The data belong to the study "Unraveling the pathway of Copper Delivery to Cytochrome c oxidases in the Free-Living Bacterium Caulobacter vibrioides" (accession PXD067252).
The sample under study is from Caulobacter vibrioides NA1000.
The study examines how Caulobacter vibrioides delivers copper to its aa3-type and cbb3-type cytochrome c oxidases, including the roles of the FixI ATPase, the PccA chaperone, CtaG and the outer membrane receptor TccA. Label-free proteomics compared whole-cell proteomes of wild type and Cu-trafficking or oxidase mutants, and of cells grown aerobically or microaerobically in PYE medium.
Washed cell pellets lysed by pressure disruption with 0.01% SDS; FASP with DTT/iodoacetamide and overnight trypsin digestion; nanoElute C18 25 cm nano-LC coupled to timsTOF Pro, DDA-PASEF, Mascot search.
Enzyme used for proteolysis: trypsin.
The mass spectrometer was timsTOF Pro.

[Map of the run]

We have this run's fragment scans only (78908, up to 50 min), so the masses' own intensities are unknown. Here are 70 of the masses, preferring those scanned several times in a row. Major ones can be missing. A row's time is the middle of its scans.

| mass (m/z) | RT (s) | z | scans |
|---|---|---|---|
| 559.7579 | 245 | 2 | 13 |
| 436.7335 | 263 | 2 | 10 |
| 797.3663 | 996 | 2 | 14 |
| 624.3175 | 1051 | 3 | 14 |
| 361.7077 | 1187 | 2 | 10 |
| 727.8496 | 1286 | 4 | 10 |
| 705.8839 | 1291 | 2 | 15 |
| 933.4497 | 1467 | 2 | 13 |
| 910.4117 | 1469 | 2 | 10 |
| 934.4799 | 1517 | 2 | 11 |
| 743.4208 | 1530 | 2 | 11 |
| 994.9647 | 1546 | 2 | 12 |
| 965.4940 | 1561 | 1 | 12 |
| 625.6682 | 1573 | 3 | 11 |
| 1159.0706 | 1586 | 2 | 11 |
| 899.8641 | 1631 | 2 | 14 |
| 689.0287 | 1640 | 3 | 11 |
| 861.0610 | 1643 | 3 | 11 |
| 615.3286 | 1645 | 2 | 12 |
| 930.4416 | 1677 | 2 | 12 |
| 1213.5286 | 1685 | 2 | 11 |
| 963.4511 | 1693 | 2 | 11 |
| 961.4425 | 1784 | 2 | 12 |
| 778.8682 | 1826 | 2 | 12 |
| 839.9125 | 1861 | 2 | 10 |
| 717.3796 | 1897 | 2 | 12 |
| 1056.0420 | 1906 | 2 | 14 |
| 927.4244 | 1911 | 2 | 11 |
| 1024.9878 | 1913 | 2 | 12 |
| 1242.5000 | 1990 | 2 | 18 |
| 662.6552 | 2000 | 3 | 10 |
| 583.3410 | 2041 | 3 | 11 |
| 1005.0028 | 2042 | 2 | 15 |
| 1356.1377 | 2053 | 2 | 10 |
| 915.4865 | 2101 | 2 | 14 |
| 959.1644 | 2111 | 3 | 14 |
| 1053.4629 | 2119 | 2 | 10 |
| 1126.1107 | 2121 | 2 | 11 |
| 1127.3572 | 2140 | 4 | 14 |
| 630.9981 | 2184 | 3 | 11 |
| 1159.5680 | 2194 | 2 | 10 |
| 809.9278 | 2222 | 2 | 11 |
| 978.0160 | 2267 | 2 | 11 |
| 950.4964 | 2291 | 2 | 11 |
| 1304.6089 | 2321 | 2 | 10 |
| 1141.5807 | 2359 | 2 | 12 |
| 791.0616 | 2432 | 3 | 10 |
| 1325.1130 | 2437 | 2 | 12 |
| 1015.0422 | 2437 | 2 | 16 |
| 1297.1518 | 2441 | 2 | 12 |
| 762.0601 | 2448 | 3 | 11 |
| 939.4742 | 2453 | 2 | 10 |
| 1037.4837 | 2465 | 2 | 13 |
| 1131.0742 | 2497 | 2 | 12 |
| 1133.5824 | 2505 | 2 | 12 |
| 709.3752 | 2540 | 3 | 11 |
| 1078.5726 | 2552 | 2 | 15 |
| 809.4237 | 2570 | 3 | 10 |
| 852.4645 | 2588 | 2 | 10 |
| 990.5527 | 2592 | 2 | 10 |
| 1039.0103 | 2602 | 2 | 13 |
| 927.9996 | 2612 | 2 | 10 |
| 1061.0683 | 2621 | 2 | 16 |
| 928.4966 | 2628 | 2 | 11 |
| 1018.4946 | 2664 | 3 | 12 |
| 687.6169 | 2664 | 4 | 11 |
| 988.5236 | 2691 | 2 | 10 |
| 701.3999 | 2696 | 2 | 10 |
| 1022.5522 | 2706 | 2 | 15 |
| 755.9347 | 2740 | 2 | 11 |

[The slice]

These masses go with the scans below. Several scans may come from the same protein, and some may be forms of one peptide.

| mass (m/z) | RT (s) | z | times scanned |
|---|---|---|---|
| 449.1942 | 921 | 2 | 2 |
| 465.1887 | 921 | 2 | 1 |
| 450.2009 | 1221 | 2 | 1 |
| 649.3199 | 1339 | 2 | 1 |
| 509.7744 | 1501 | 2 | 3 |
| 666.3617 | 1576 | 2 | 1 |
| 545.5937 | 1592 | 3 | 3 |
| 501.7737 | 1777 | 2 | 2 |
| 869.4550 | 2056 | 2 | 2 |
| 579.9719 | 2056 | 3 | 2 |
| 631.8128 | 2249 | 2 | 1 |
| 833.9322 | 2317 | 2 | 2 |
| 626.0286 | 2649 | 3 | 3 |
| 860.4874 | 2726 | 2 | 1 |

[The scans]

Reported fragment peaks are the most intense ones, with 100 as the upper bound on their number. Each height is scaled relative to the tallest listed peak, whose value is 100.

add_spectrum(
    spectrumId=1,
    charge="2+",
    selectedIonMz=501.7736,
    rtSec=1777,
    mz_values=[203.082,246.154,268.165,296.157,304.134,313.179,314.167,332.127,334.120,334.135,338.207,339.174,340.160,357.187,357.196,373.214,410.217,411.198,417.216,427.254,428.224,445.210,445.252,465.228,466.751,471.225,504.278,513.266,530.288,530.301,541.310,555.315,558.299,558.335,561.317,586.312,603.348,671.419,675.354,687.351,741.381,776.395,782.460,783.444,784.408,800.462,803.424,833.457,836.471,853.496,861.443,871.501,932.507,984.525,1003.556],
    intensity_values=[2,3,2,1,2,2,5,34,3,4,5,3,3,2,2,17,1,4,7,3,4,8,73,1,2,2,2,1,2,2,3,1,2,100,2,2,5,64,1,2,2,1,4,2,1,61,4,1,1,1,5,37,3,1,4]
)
Interpretation: MAELLAQAR
How sure: 0.99
Protein: DUF1476 domain-containing protein (CCNA_02575, A0A0H3CAW0)
Identified fragments: 558.34 -> y5; 445.25 -> y4; 671.42 -> y6; 800.46 -> y7; 871.50 -> y8; 332.13 -> b3; 445.21 -> b4; 417.22 -> a4; 428.22 -> y4-NH3; 541.31 -> y5-NH3; 246.15 -> y2; 427.25 -> int(AELL); 304.13 -> a3; 203.08 -> b2; 558.30 -> b5; 530.30 -> a5; 357.19 -> y3-NH3; 853.50 -> y8-H2O

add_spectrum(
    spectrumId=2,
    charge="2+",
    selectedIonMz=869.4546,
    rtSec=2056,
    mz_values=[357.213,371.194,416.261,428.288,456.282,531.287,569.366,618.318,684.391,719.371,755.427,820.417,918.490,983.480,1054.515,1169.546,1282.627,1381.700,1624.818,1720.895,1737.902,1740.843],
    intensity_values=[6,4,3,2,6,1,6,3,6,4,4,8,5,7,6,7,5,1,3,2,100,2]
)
Interpretation: LKDVLDAYTTSDLQR
How sure: 0.99
Protein: Phosphate-specific transport system accessory protein PhoU homolog (phoU, B8GYG5)
Identified fragments: 1737.90 -> prec; 820.42 -> y7; 1169.55 -> y10; 983.48 -> y8; 684.39 -> b6; 1054.52 -> y9; 456.28 -> b4; 569.37 -> b5; 357.21 -> b3; 918.49 -> b8; 1282.63 -> y11; 755.43 -> b7; 719.37 -> y6; 618.32 -> y5; 1624.82 -> y14; 416.26 -> y3; 428.29 -> a4; 531.29 -> y4; 1381.70 -> y12

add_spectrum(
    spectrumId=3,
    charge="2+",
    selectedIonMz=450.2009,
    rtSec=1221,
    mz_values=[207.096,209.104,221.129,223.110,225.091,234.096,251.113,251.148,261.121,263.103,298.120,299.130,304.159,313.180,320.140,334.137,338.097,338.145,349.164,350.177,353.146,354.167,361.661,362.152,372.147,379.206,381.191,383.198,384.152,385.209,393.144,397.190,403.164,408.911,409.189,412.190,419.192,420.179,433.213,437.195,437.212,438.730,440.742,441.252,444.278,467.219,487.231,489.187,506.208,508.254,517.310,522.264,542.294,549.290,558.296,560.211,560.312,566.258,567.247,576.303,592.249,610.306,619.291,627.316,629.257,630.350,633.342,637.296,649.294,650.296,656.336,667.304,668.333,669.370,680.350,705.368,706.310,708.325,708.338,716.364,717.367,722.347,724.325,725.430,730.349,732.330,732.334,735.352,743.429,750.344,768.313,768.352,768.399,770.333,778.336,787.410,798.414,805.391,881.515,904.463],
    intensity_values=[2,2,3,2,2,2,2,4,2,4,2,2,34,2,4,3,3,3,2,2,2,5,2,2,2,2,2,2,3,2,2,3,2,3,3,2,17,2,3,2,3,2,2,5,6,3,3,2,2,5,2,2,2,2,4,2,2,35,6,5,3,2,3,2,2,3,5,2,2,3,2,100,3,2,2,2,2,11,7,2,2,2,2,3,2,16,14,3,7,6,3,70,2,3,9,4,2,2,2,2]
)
Interpretation: MTTFDER
How sure: 0.99
Protein: DUF1476 domain-containing protein (CCNA_02575, A0A0H3CAW0)
Identified fragments: 667.30 -> y5; 768.35 -> y6; 566.26 -> y4; 304.16 -> y2; 419.19 -> y3; 750.34 -> y6-H2O; 263.10 -> int(FD); 334.14 -> b3; 649.29 -> y5-H2O

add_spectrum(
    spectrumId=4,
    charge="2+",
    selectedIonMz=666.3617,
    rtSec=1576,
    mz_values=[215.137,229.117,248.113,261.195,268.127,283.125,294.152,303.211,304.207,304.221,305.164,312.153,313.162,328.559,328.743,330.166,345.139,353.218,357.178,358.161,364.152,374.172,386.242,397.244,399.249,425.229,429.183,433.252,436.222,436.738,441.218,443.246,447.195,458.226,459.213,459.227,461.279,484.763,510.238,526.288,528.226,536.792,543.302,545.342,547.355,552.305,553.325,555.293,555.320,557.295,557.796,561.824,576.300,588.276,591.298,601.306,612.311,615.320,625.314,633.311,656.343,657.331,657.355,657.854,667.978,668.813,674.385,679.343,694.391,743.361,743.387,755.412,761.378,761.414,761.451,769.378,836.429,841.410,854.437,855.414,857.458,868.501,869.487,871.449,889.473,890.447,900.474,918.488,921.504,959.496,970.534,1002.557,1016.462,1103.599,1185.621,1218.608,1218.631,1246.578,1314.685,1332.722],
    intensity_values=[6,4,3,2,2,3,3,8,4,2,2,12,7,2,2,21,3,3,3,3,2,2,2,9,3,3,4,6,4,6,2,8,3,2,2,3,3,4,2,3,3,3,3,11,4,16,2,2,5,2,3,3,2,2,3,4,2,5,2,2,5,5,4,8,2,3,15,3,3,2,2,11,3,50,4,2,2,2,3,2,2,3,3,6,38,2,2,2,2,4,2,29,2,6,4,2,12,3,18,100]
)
Interpretation: LDTLQSEIERK
How sure: 0.99
Protein: Phosphate-specific transport system accessory protein PhoU homolog (phoU, B8GYG5)
Identified fragments: 761.41 -> y6; 889.47 -> y7; 1002.56 -> y8; 330.17 -> b3; 552.31 -> y9²⁺; 674.39 -> y5; 312.15 -> b3-H2O; 1218.63 -> y10; 545.34 -> y4; 303.21 -> y2; 443.25 -> b4; 657.85 -> prec-NH3²⁺; 871.45 -> y7-H2O; 215.14 -> int(TL); 1103.60 -> y9; 601.31 -> y10-NH3²⁺; 1185.62 -> b10; 229.12 -> b2; 657.36 -> prec-H2O²⁺; 345.14 -> int(QSE); 543.30 -> y9-H2O²⁺; 458.23 -> int(DTLQ); 769.38 -> b7-H2O; 900.47 -> b8

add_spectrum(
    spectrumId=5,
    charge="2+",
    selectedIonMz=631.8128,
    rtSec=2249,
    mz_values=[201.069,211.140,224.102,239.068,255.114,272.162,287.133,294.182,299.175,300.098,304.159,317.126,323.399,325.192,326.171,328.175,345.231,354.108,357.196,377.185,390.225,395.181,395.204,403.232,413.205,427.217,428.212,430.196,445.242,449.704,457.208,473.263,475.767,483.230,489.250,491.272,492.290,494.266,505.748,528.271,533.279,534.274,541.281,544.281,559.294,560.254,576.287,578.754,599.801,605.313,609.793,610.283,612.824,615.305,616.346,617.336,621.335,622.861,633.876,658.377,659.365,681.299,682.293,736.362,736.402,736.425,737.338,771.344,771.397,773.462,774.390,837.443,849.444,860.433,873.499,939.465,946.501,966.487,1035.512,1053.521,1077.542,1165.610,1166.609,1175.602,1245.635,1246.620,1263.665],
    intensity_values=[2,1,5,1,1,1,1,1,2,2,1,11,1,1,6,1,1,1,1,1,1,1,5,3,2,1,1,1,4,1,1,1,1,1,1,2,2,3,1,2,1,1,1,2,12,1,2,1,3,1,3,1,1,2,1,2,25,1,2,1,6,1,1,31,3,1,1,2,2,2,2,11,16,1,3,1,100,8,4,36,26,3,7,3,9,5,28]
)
Interpretation: ANMPIDFAVER
How sure: 0.99
Protein: Metalloprotease MmpA (mmpA, Q9A710)
Identified fragments: 946.50 -> y8; 736.36 -> y6; 1077.54 -> y9; 621.34 -> y5; 849.44 -> y7; 317.13 -> b3; 326.17 -> int(PID); 403.23 -> y3; 300.10 -> b3-NH3; 771.34 -> b7-H2O; 304.16 -> y2; 457.21 -> int(MPID); 287.13 -> y2-NH3

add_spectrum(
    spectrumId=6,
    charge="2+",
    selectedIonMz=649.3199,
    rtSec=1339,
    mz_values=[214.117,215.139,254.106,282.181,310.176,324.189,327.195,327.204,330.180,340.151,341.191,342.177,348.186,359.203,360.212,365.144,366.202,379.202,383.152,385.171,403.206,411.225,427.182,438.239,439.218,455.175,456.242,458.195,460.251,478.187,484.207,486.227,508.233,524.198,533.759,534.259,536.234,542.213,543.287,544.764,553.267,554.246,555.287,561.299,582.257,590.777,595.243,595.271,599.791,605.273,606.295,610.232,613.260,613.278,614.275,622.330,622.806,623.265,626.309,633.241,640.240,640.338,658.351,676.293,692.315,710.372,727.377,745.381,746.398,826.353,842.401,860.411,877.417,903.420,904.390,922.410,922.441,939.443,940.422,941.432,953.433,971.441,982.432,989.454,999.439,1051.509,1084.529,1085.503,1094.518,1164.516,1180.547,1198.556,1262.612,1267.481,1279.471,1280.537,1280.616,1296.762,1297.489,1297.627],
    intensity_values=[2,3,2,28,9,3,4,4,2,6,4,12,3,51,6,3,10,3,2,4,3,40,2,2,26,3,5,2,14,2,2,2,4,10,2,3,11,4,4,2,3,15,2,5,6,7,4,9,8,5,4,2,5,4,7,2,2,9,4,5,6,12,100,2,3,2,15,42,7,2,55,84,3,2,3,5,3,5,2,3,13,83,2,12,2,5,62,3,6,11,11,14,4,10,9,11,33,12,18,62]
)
Interpretation: VNIED[Dehydrated]SPTTPSR
How sure: 0.70
Alternative assignments: VNIE[Dehydrated]DSPTTPSR - 0.15
Protein: Thioredoxin (CCNA_03653, A0A0H3CDN9)
Identified fragments, assuming the first: 658.35 -> y6; 971.44 -> y9; 1084.53 -> y10; 842.40 -> y8; 359.20 -> y3; 745.38 -> y7; 439.22 -> b4-NH3; 727.38 -> y7-H2O; 460.25 -> y4; 1198.56 -> y11; 953.43 -> y9-H2O; 342.18 -> y3-NH3; 640.34 -> y6-H2O; 1180.55 -> y11-H2O; 536.23 -> b5-NH3; 310.18 -> b3-NH3; 623.27 -> b6-NH3; 599.79 -> y11²⁺; 590.78 -> y11-H2O²⁺; 340.15 -> int(IED[Dehydrated]); 561.30 -> y5; 456.24 -> b4; 939.44 -> b9; 922.41 -> b9-NH3; 341.19 -> y3-H2O; 327.20 -> b3; 543.29 -> y5-H2O; 553.27 -> b5; 534.26 -> y10-NH3²⁺; 533.76 -> y10-H2O²⁺; 486.23 -> y9²⁺; 427.18 -> int(IED[Dehydrated]S); 438.24 -> b4-H2O; 214.12 -> b2

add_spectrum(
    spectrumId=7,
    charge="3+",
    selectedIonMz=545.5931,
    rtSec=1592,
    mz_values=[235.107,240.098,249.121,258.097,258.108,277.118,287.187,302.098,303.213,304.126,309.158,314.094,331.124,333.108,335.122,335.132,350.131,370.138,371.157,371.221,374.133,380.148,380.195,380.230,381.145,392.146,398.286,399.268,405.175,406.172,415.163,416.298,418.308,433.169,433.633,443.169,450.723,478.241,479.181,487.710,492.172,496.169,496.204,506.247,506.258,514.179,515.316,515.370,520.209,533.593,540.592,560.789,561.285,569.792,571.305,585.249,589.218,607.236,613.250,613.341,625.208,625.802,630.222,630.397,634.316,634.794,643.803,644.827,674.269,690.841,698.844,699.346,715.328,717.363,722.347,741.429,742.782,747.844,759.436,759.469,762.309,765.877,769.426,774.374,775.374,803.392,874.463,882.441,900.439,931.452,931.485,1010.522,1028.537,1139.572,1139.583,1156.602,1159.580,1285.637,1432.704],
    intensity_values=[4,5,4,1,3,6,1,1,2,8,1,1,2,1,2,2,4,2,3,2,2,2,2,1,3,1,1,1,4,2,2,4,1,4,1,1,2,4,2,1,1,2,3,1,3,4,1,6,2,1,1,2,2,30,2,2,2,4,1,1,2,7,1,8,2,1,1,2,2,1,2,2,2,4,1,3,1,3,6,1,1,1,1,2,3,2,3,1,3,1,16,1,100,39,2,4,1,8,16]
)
Interpretation: SDFEQPGDEDVLRK
How sure: 0.99
Protein: DUF1476 domain-containing protein (CCNA_02575, A0A0H3CAW0)
Identified fragments: 1028.54 -> y9; 1139.57 -> y10-NH3; 569.79 -> y10-H2O²⁺; 931.49 -> y8; 1432.70 -> y12; 630.40 -> y5; 1285.64 -> y11; 277.12 -> int(FE); 515.37 -> y4; 759.44 -> y6; 240.10 -> int(EQ-H2O); 350.13 -> b3; 416.30 -> y3; 478.24 -> y12³⁺; 1156.60 -> y10; 514.18 -> int(PGDED); 607.24 -> b5; 405.18 -> int(FEQ); 874.46 -> y7; 258.11 -> int(EQ); 741.43 -> y6-H2O; 506.26 -> y9-NH3²⁺; 479.18 -> b4; 303.21 -> y2; 634.32 -> y11-H2O²⁺; 774.37 -> y13²⁺; 374.13 -> int(DFE-H2O); 371.22 -> y6-H2O²⁺; 589.22 -> b5-H2O; 613.25 -> int(PGDEDV); 398.29 -> y3-H2O; 302.10 -> int(GDE); 399.27 -> y3-NH3; 1010.52 -> y9-H2O; 392.15 -> int(DFE)

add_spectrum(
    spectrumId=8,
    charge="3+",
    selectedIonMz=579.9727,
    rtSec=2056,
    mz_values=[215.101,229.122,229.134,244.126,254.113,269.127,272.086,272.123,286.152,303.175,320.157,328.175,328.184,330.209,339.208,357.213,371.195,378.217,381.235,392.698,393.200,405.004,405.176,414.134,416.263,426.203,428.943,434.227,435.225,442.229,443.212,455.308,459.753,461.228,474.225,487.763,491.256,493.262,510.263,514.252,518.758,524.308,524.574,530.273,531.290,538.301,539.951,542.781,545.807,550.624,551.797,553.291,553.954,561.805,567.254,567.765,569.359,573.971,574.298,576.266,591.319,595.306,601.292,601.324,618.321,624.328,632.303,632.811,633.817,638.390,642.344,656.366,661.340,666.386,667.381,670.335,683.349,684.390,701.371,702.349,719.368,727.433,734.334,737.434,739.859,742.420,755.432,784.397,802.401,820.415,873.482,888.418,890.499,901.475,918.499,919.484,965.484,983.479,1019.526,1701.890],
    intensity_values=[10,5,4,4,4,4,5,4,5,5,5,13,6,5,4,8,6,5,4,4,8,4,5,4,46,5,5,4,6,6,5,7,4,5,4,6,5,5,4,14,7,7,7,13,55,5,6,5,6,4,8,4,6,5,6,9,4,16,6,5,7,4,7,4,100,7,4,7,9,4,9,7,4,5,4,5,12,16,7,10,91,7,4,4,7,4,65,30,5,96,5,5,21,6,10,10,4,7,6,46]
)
The same neutral mass as scan 2, at another charge and at about the same time. Shared peaks include that scan's b7, b8, y3, y4, y5, y6, y7 and y8.
Interpretation: LKDVLDAYTTSDLQR
How sure: 0.99
Protein: Phosphate-specific transport system accessory protein PhoU homolog (phoU, B8GYG5)
Identified fragments: 618.32 -> y5; 820.42 -> y7; 719.37 -> y6; 755.43 -> b7; 531.29 -> y4; 416.26 -> y3; 890.50 -> a8; 573.97 -> prec-H2O³⁺; 684.39 -> b6; 514.25 -> y4-NH3; 702.35 -> y6-NH3; 215.10 -> int(DV); 918.50 -> b8; 551.80 -> b10-H2O²⁺; 357.21 -> b3; 632.81 -> y11-H2O²⁺; 518.76 -> y9-H2O²⁺; 601.29 -> y5-NH3; 701.37 -> y6-H2O; 727.43 -> a7; 739.86 -> y13-H2O²⁺; 983.48 -> y8; 574.30 -> prec-NH3³⁺; 901.48 -> b8-NH3; 1019.53 -> b9; 443.21 -> int(DVLD); 286.15 -> y2-NH3; 666.39 -> b6-H2O; 378.22 -> b7²⁺; 576.27 -> y10-H2O²⁺; 303.18 -> y2; 802.40 -> y7-H2O; 459.75 -> b8²⁺; 569.36 -> b5; 737.43 -> b7-H2O; 339.21 -> b3-H2O; 595.31 -> b11-H2O²⁺; 965.48 -> y8-H2O

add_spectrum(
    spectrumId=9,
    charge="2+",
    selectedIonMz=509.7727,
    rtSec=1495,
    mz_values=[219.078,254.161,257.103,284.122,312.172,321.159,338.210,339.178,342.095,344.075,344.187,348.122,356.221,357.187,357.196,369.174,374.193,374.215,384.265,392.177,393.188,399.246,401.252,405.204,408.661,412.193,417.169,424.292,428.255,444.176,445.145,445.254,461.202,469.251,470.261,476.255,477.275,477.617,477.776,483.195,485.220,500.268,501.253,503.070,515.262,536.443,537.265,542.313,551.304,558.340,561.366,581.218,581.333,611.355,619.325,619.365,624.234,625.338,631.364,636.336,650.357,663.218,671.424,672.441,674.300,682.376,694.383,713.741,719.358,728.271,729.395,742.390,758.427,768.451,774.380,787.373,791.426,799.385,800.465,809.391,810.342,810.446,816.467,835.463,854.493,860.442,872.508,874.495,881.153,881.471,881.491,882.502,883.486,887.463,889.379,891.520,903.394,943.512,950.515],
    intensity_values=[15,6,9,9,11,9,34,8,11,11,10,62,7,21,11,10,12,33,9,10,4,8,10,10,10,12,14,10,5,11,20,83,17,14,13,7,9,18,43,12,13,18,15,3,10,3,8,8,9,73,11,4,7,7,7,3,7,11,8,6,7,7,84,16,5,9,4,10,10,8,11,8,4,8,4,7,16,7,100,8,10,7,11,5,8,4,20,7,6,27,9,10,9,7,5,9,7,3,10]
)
Compared with scan 1, the neutral mass is about 16.00 Da heavier. The peaks in common include that scan's y4, y5, y6 and y7. Moved by the same mass: scan 1's b2 to 219.08, b3 to 348.12, b4 to 461.20.
Interpretation: M[Oxidation]AELLAQAR
How sure: 0.99
Protein: DUF1476 domain-containing protein (CCNA_02575, A0A0H3CAW0)
Identified fragments: 800.47 -> y7; 671.42 -> y6; 445.25 -> y4; 558.34 -> y5; 348.12 -> b3; 477.78 -> prec-CH4SO²⁺; 338.21 -> int(ELL-H2O); 374.22 -> y3; 357.19 -> y3-NH3; 461.20 -> b4; 501.25 -> prec-NH3²⁺; 219.08 -> b2; 284.12 -> b3-CH4SO; 356.22 -> int(ELL); 581.33 -> b6-CH4SO

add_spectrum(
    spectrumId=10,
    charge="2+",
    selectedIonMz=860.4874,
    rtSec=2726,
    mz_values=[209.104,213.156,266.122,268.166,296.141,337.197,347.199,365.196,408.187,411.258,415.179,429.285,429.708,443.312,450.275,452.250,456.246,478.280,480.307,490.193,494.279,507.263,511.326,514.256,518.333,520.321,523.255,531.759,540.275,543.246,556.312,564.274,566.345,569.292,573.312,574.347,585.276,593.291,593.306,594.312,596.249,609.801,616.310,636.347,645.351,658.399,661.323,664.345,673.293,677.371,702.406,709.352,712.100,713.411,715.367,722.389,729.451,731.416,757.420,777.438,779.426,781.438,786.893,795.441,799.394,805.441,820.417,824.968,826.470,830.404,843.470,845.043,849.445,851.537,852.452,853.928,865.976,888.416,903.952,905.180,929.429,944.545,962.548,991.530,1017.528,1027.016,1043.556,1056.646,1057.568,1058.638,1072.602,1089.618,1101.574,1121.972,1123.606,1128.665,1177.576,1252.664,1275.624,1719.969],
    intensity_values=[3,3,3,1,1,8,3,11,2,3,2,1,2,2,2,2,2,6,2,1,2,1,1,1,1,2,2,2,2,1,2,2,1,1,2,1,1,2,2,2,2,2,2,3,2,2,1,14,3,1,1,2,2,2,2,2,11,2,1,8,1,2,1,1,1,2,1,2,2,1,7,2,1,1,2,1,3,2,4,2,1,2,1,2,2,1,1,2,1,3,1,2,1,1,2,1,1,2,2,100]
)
Interpretation: AHGVIDAIVDPLTSALK
How sure: 0.99
Protein: Arginine biosynthesis bifunctional protein ArgJ (argJ, A0A0H3CE38)
Identified fragments: 1719.97 -> prec; 664.35 -> b7; 365.20 -> b4; 729.45 -> y7; 777.44 -> b8; 337.20 -> a4; 478.28 -> b5; 266.12 -> b3; 209.10 -> b2; 636.35 -> a7; 1056.65 -> y10; 826.47 -> y8-H2O; 824.97 -> y16²⁺; 593.31 -> b6; 991.53 -> b10

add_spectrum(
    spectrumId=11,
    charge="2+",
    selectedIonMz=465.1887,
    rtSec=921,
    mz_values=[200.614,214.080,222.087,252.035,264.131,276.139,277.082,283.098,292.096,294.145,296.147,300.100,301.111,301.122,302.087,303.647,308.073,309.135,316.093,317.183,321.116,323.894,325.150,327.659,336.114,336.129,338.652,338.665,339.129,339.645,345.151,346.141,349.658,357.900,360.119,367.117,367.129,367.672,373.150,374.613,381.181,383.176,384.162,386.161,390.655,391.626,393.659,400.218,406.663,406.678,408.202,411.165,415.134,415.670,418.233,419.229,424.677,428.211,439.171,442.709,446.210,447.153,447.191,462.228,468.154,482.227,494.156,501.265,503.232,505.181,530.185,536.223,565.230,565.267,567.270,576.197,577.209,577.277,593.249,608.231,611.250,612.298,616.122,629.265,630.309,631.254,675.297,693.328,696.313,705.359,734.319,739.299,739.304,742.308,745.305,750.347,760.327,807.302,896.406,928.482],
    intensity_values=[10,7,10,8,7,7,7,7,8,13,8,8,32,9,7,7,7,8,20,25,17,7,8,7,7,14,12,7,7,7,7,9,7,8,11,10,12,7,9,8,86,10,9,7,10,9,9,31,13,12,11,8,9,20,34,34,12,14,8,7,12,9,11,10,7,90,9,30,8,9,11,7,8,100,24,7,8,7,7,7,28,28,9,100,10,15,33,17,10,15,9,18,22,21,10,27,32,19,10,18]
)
Interpretation: DGQM[Oxidation]TSM[Oxidation]K
How sure: 0.99
Protein: Thioredoxin (CCNA_03653, A0A0H3CDN9)
Identified fragments: 565.27 -> y5-CH4SO; 629.27 -> y5; 482.23 -> y4; 381.18 -> y3; 301.11 -> b3; 611.25 -> y5-H2O; 750.35 -> y7-CH4SO; 317.18 -> y3-CH4SO; 739.30 -> y6-H2O; 693.33 -> y6-CH4SO; 294.15 -> y2; 283.10 -> b3-H2O; 276.14 -> y2-H2O

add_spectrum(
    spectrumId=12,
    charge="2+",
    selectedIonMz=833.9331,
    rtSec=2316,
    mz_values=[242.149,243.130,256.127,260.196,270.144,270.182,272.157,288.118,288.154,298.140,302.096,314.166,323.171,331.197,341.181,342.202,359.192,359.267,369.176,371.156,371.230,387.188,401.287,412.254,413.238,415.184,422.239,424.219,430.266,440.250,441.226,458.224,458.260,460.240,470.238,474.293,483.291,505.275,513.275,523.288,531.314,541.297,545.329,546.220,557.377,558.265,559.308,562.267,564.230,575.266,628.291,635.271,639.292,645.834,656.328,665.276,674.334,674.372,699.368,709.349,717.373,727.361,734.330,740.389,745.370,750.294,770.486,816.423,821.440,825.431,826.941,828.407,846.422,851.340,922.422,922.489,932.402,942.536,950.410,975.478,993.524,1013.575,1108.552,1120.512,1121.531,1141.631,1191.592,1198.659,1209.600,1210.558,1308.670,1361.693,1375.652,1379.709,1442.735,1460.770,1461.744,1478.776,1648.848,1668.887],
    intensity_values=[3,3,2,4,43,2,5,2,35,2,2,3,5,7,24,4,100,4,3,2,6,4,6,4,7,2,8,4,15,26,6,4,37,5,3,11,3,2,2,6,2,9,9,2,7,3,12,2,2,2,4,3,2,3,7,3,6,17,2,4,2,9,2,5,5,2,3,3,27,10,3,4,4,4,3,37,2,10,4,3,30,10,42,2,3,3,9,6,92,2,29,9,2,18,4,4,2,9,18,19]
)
Interpretation: STVAVTDATFEADVLK
How sure: 0.99
Protein: Thioredoxin (CCNA_03653, A0A0H3CDN9)
Identified fragments: 359.19 -> b4; 1209.60 -> y11; 270.14 -> b3-H2O; 1108.55 -> y10; 458.26 -> b5; 922.49 -> y8; 288.15 -> b3; 993.52 -> y9; 1308.67 -> y12; 821.44 -> y7; 440.25 -> b5-H2O; 341.18 -> b4-H2O; 1379.71 -> y13; 674.37 -> y6; 430.27 -> a5; 559.31 -> b6; 474.29 -> y4; 545.33 -> y5; 541.30 -> b6-H2O; 727.36 -> b8-H2O; 1191.59 -> y11-H2O; 1361.69 -> y13-H2O; 1478.78 -> y14; 656.33 -> b7-H2O; 331.20 -> a4; 674.33 -> b7; 371.23 -> int(TVAV); 745.37 -> b8; 828.41 -> b9-H2O; 260.20 -> y2; 387.19 -> int(AVTD); 1460.77 -> y14-H2O; 359.27 -> y3; 846.42 -> b9; 975.48 -> b10-H2O; 645.83 -> y12-H2O²⁺; 415.18 -> int(EADV); 717.37 -> a8; 531.31 -> a6; 1461.74 -> y14-NH3; 288.12 -> int(TDA); 270.18 -> int(VAV)
Apparently also in the isolation window: LLDQGQAGDNVGVLLR, charge 2, m/z 834.46; its peaks: 342.20 -> b3; 401.29 -> y3; 557.38 -> y5; 770.49 -> y7; 942.54 -> y9; 1013.58 -> y10; 1141.63 -> y11; 1198.66 -> y12

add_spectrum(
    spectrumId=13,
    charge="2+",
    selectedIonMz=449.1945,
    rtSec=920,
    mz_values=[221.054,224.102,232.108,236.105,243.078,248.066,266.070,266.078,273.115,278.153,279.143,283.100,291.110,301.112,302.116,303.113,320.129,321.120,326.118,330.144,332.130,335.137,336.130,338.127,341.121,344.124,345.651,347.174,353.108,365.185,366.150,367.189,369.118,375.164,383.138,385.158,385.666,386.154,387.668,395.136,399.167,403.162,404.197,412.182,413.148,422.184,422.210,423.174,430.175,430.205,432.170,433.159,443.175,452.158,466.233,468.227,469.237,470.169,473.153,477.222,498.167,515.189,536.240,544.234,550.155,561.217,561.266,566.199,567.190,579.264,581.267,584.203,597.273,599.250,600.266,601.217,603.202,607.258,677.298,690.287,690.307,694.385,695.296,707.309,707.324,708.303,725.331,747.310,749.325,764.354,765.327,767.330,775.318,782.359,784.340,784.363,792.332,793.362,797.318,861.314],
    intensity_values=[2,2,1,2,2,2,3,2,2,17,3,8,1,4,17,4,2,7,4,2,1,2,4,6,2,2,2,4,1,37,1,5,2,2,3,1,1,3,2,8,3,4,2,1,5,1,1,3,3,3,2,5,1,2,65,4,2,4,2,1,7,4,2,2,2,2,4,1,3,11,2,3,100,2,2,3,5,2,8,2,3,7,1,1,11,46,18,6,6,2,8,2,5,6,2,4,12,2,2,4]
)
Interpretation: DGQMTSMK
How sure: 0.99
Protein: Thioredoxin (CCNA_03653, A0A0H3CDN9)
Identified fragments: 597.27 -> y5; 466.23 -> y4; 708.30 -> y6-NH3; 365.19 -> y3; 725.33 -> y6; 278.15 -> y2; 302.12 -> int(MTS-H2O); 707.32 -> y6-H2O; 579.26 -> y5-H2O; 765.33 -> y7-NH3; 782.36 -> y7; 603.20 -> b6-NH3; 347.17 -> y3-H2O; 301.11 -> b3; 515.19 -> b5-H2O; 320.13 -> int(MTS)

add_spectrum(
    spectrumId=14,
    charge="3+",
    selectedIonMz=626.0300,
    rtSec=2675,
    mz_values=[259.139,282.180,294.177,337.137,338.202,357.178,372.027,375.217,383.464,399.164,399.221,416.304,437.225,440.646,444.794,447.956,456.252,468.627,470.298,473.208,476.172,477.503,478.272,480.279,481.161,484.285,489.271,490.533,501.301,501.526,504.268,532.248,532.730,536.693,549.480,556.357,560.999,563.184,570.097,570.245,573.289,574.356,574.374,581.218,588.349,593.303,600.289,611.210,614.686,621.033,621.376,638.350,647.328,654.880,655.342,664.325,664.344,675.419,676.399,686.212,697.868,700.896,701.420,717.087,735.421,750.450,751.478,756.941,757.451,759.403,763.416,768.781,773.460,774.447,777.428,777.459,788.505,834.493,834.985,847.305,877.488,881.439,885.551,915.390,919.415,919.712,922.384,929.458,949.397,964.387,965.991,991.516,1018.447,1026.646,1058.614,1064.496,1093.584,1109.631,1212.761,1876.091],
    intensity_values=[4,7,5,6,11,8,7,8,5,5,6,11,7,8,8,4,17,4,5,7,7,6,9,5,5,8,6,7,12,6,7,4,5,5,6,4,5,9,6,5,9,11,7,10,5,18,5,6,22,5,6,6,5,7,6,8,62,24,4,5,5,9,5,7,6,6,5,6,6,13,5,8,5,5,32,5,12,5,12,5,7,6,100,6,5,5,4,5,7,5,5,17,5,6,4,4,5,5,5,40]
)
Compared with scan 10, this peptide measures about 156.11 Da heavier. Shared peaks include that scan's b5, b6, b7, b8 and b10. Moved by the same mass: scan 10's y7 to 885.55 (y8 here).
Interpretation: AHGVIDAIVDPLTSALKR
How sure: 0.99
Protein: Arginine biosynthesis bifunctional protein ArgJ (argJ, A0A0H3CE38)
Identified fragments: 885.55 -> y8; 664.34 -> b7; 777.43 -> b8; 675.42 -> y6; 593.30 -> b6; 991.52 -> b10; 759.40 -> b8-H2O; 788.51 -> y7; 416.30 -> y3; 478.27 -> b5; 574.37 -> y5; 834.49 -> y16²⁺; 556.36 -> y5-H2O

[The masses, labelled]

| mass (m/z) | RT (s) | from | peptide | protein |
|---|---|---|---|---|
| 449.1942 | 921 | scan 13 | DGQMTSMK | Thioredoxin (A0A0H3CDN9) |
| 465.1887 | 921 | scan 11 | DGQM[Oxidation]TSM[Oxidation]K | Thioredoxin (A0A0H3CDN9) |
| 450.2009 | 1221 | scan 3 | MTTFDER | DUF1476 domain-containing protein (A0A0H3CAW0) |
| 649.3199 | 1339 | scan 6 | VNIED[Dehydrated]SPTTPSR (site uncertain) | Thioredoxin (A0A0H3CDN9) |
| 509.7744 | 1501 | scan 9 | M[Oxidation]AELLAQAR | DUF1476 domain-containing protein (A0A0H3CAW0) |
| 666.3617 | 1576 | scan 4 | LDTLQSEIERK | phoU |
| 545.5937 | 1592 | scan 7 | SDFEQPGDEDVLRK | DUF1476 domain-containing protein (A0A0H3CAW0) |
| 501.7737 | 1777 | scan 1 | MAELLAQAR | DUF1476 domain-containing protein (A0A0H3CAW0) |
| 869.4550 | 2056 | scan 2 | LKDVLDAYTTSDLQR | phoU |
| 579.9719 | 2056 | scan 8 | LKDVLDAYTTSDLQR | phoU |
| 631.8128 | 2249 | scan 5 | ANMPIDFAVER | mmpA |
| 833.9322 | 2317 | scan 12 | STVAVTDATFEADVLK | Thioredoxin (A0A0H3CDN9) |
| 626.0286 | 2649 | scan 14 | AHGVIDAIVDPLTSALKR | argJ |
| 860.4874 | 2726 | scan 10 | AHGVIDAIVDPLTSALK | argJ |

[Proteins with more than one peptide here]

- Scans 1, 3, 7 and 9: 3 peptides of DUF1476 domain-containing protein (CCNA_02575, A0A0H3CAW0). These scans cover residues 1-7, 56-69 and 90-98 of its 104 residues.
- Scans 2, 4 and 8: 2 peptides of Phosphate-specific transport system accessory protein PhoU homolog (phoU, B8GYG5). These scans cover residues 56-66 and 135-149 of its 230 residues.
- Scans 6, 11, 12 and 13: 3 peptides of Thioredoxin (CCNA_03653, A0A0H3CDN9). These scans cover residues 2-17, 57-68 and 82-89 of its 110 residues.
- Scans 10 and 14: 2 peptides of Arginine biosynthesis bifunctional protein ArgJ (argJ, A0A0H3CE38). These scans cover residues 23-40 of its 481 residues.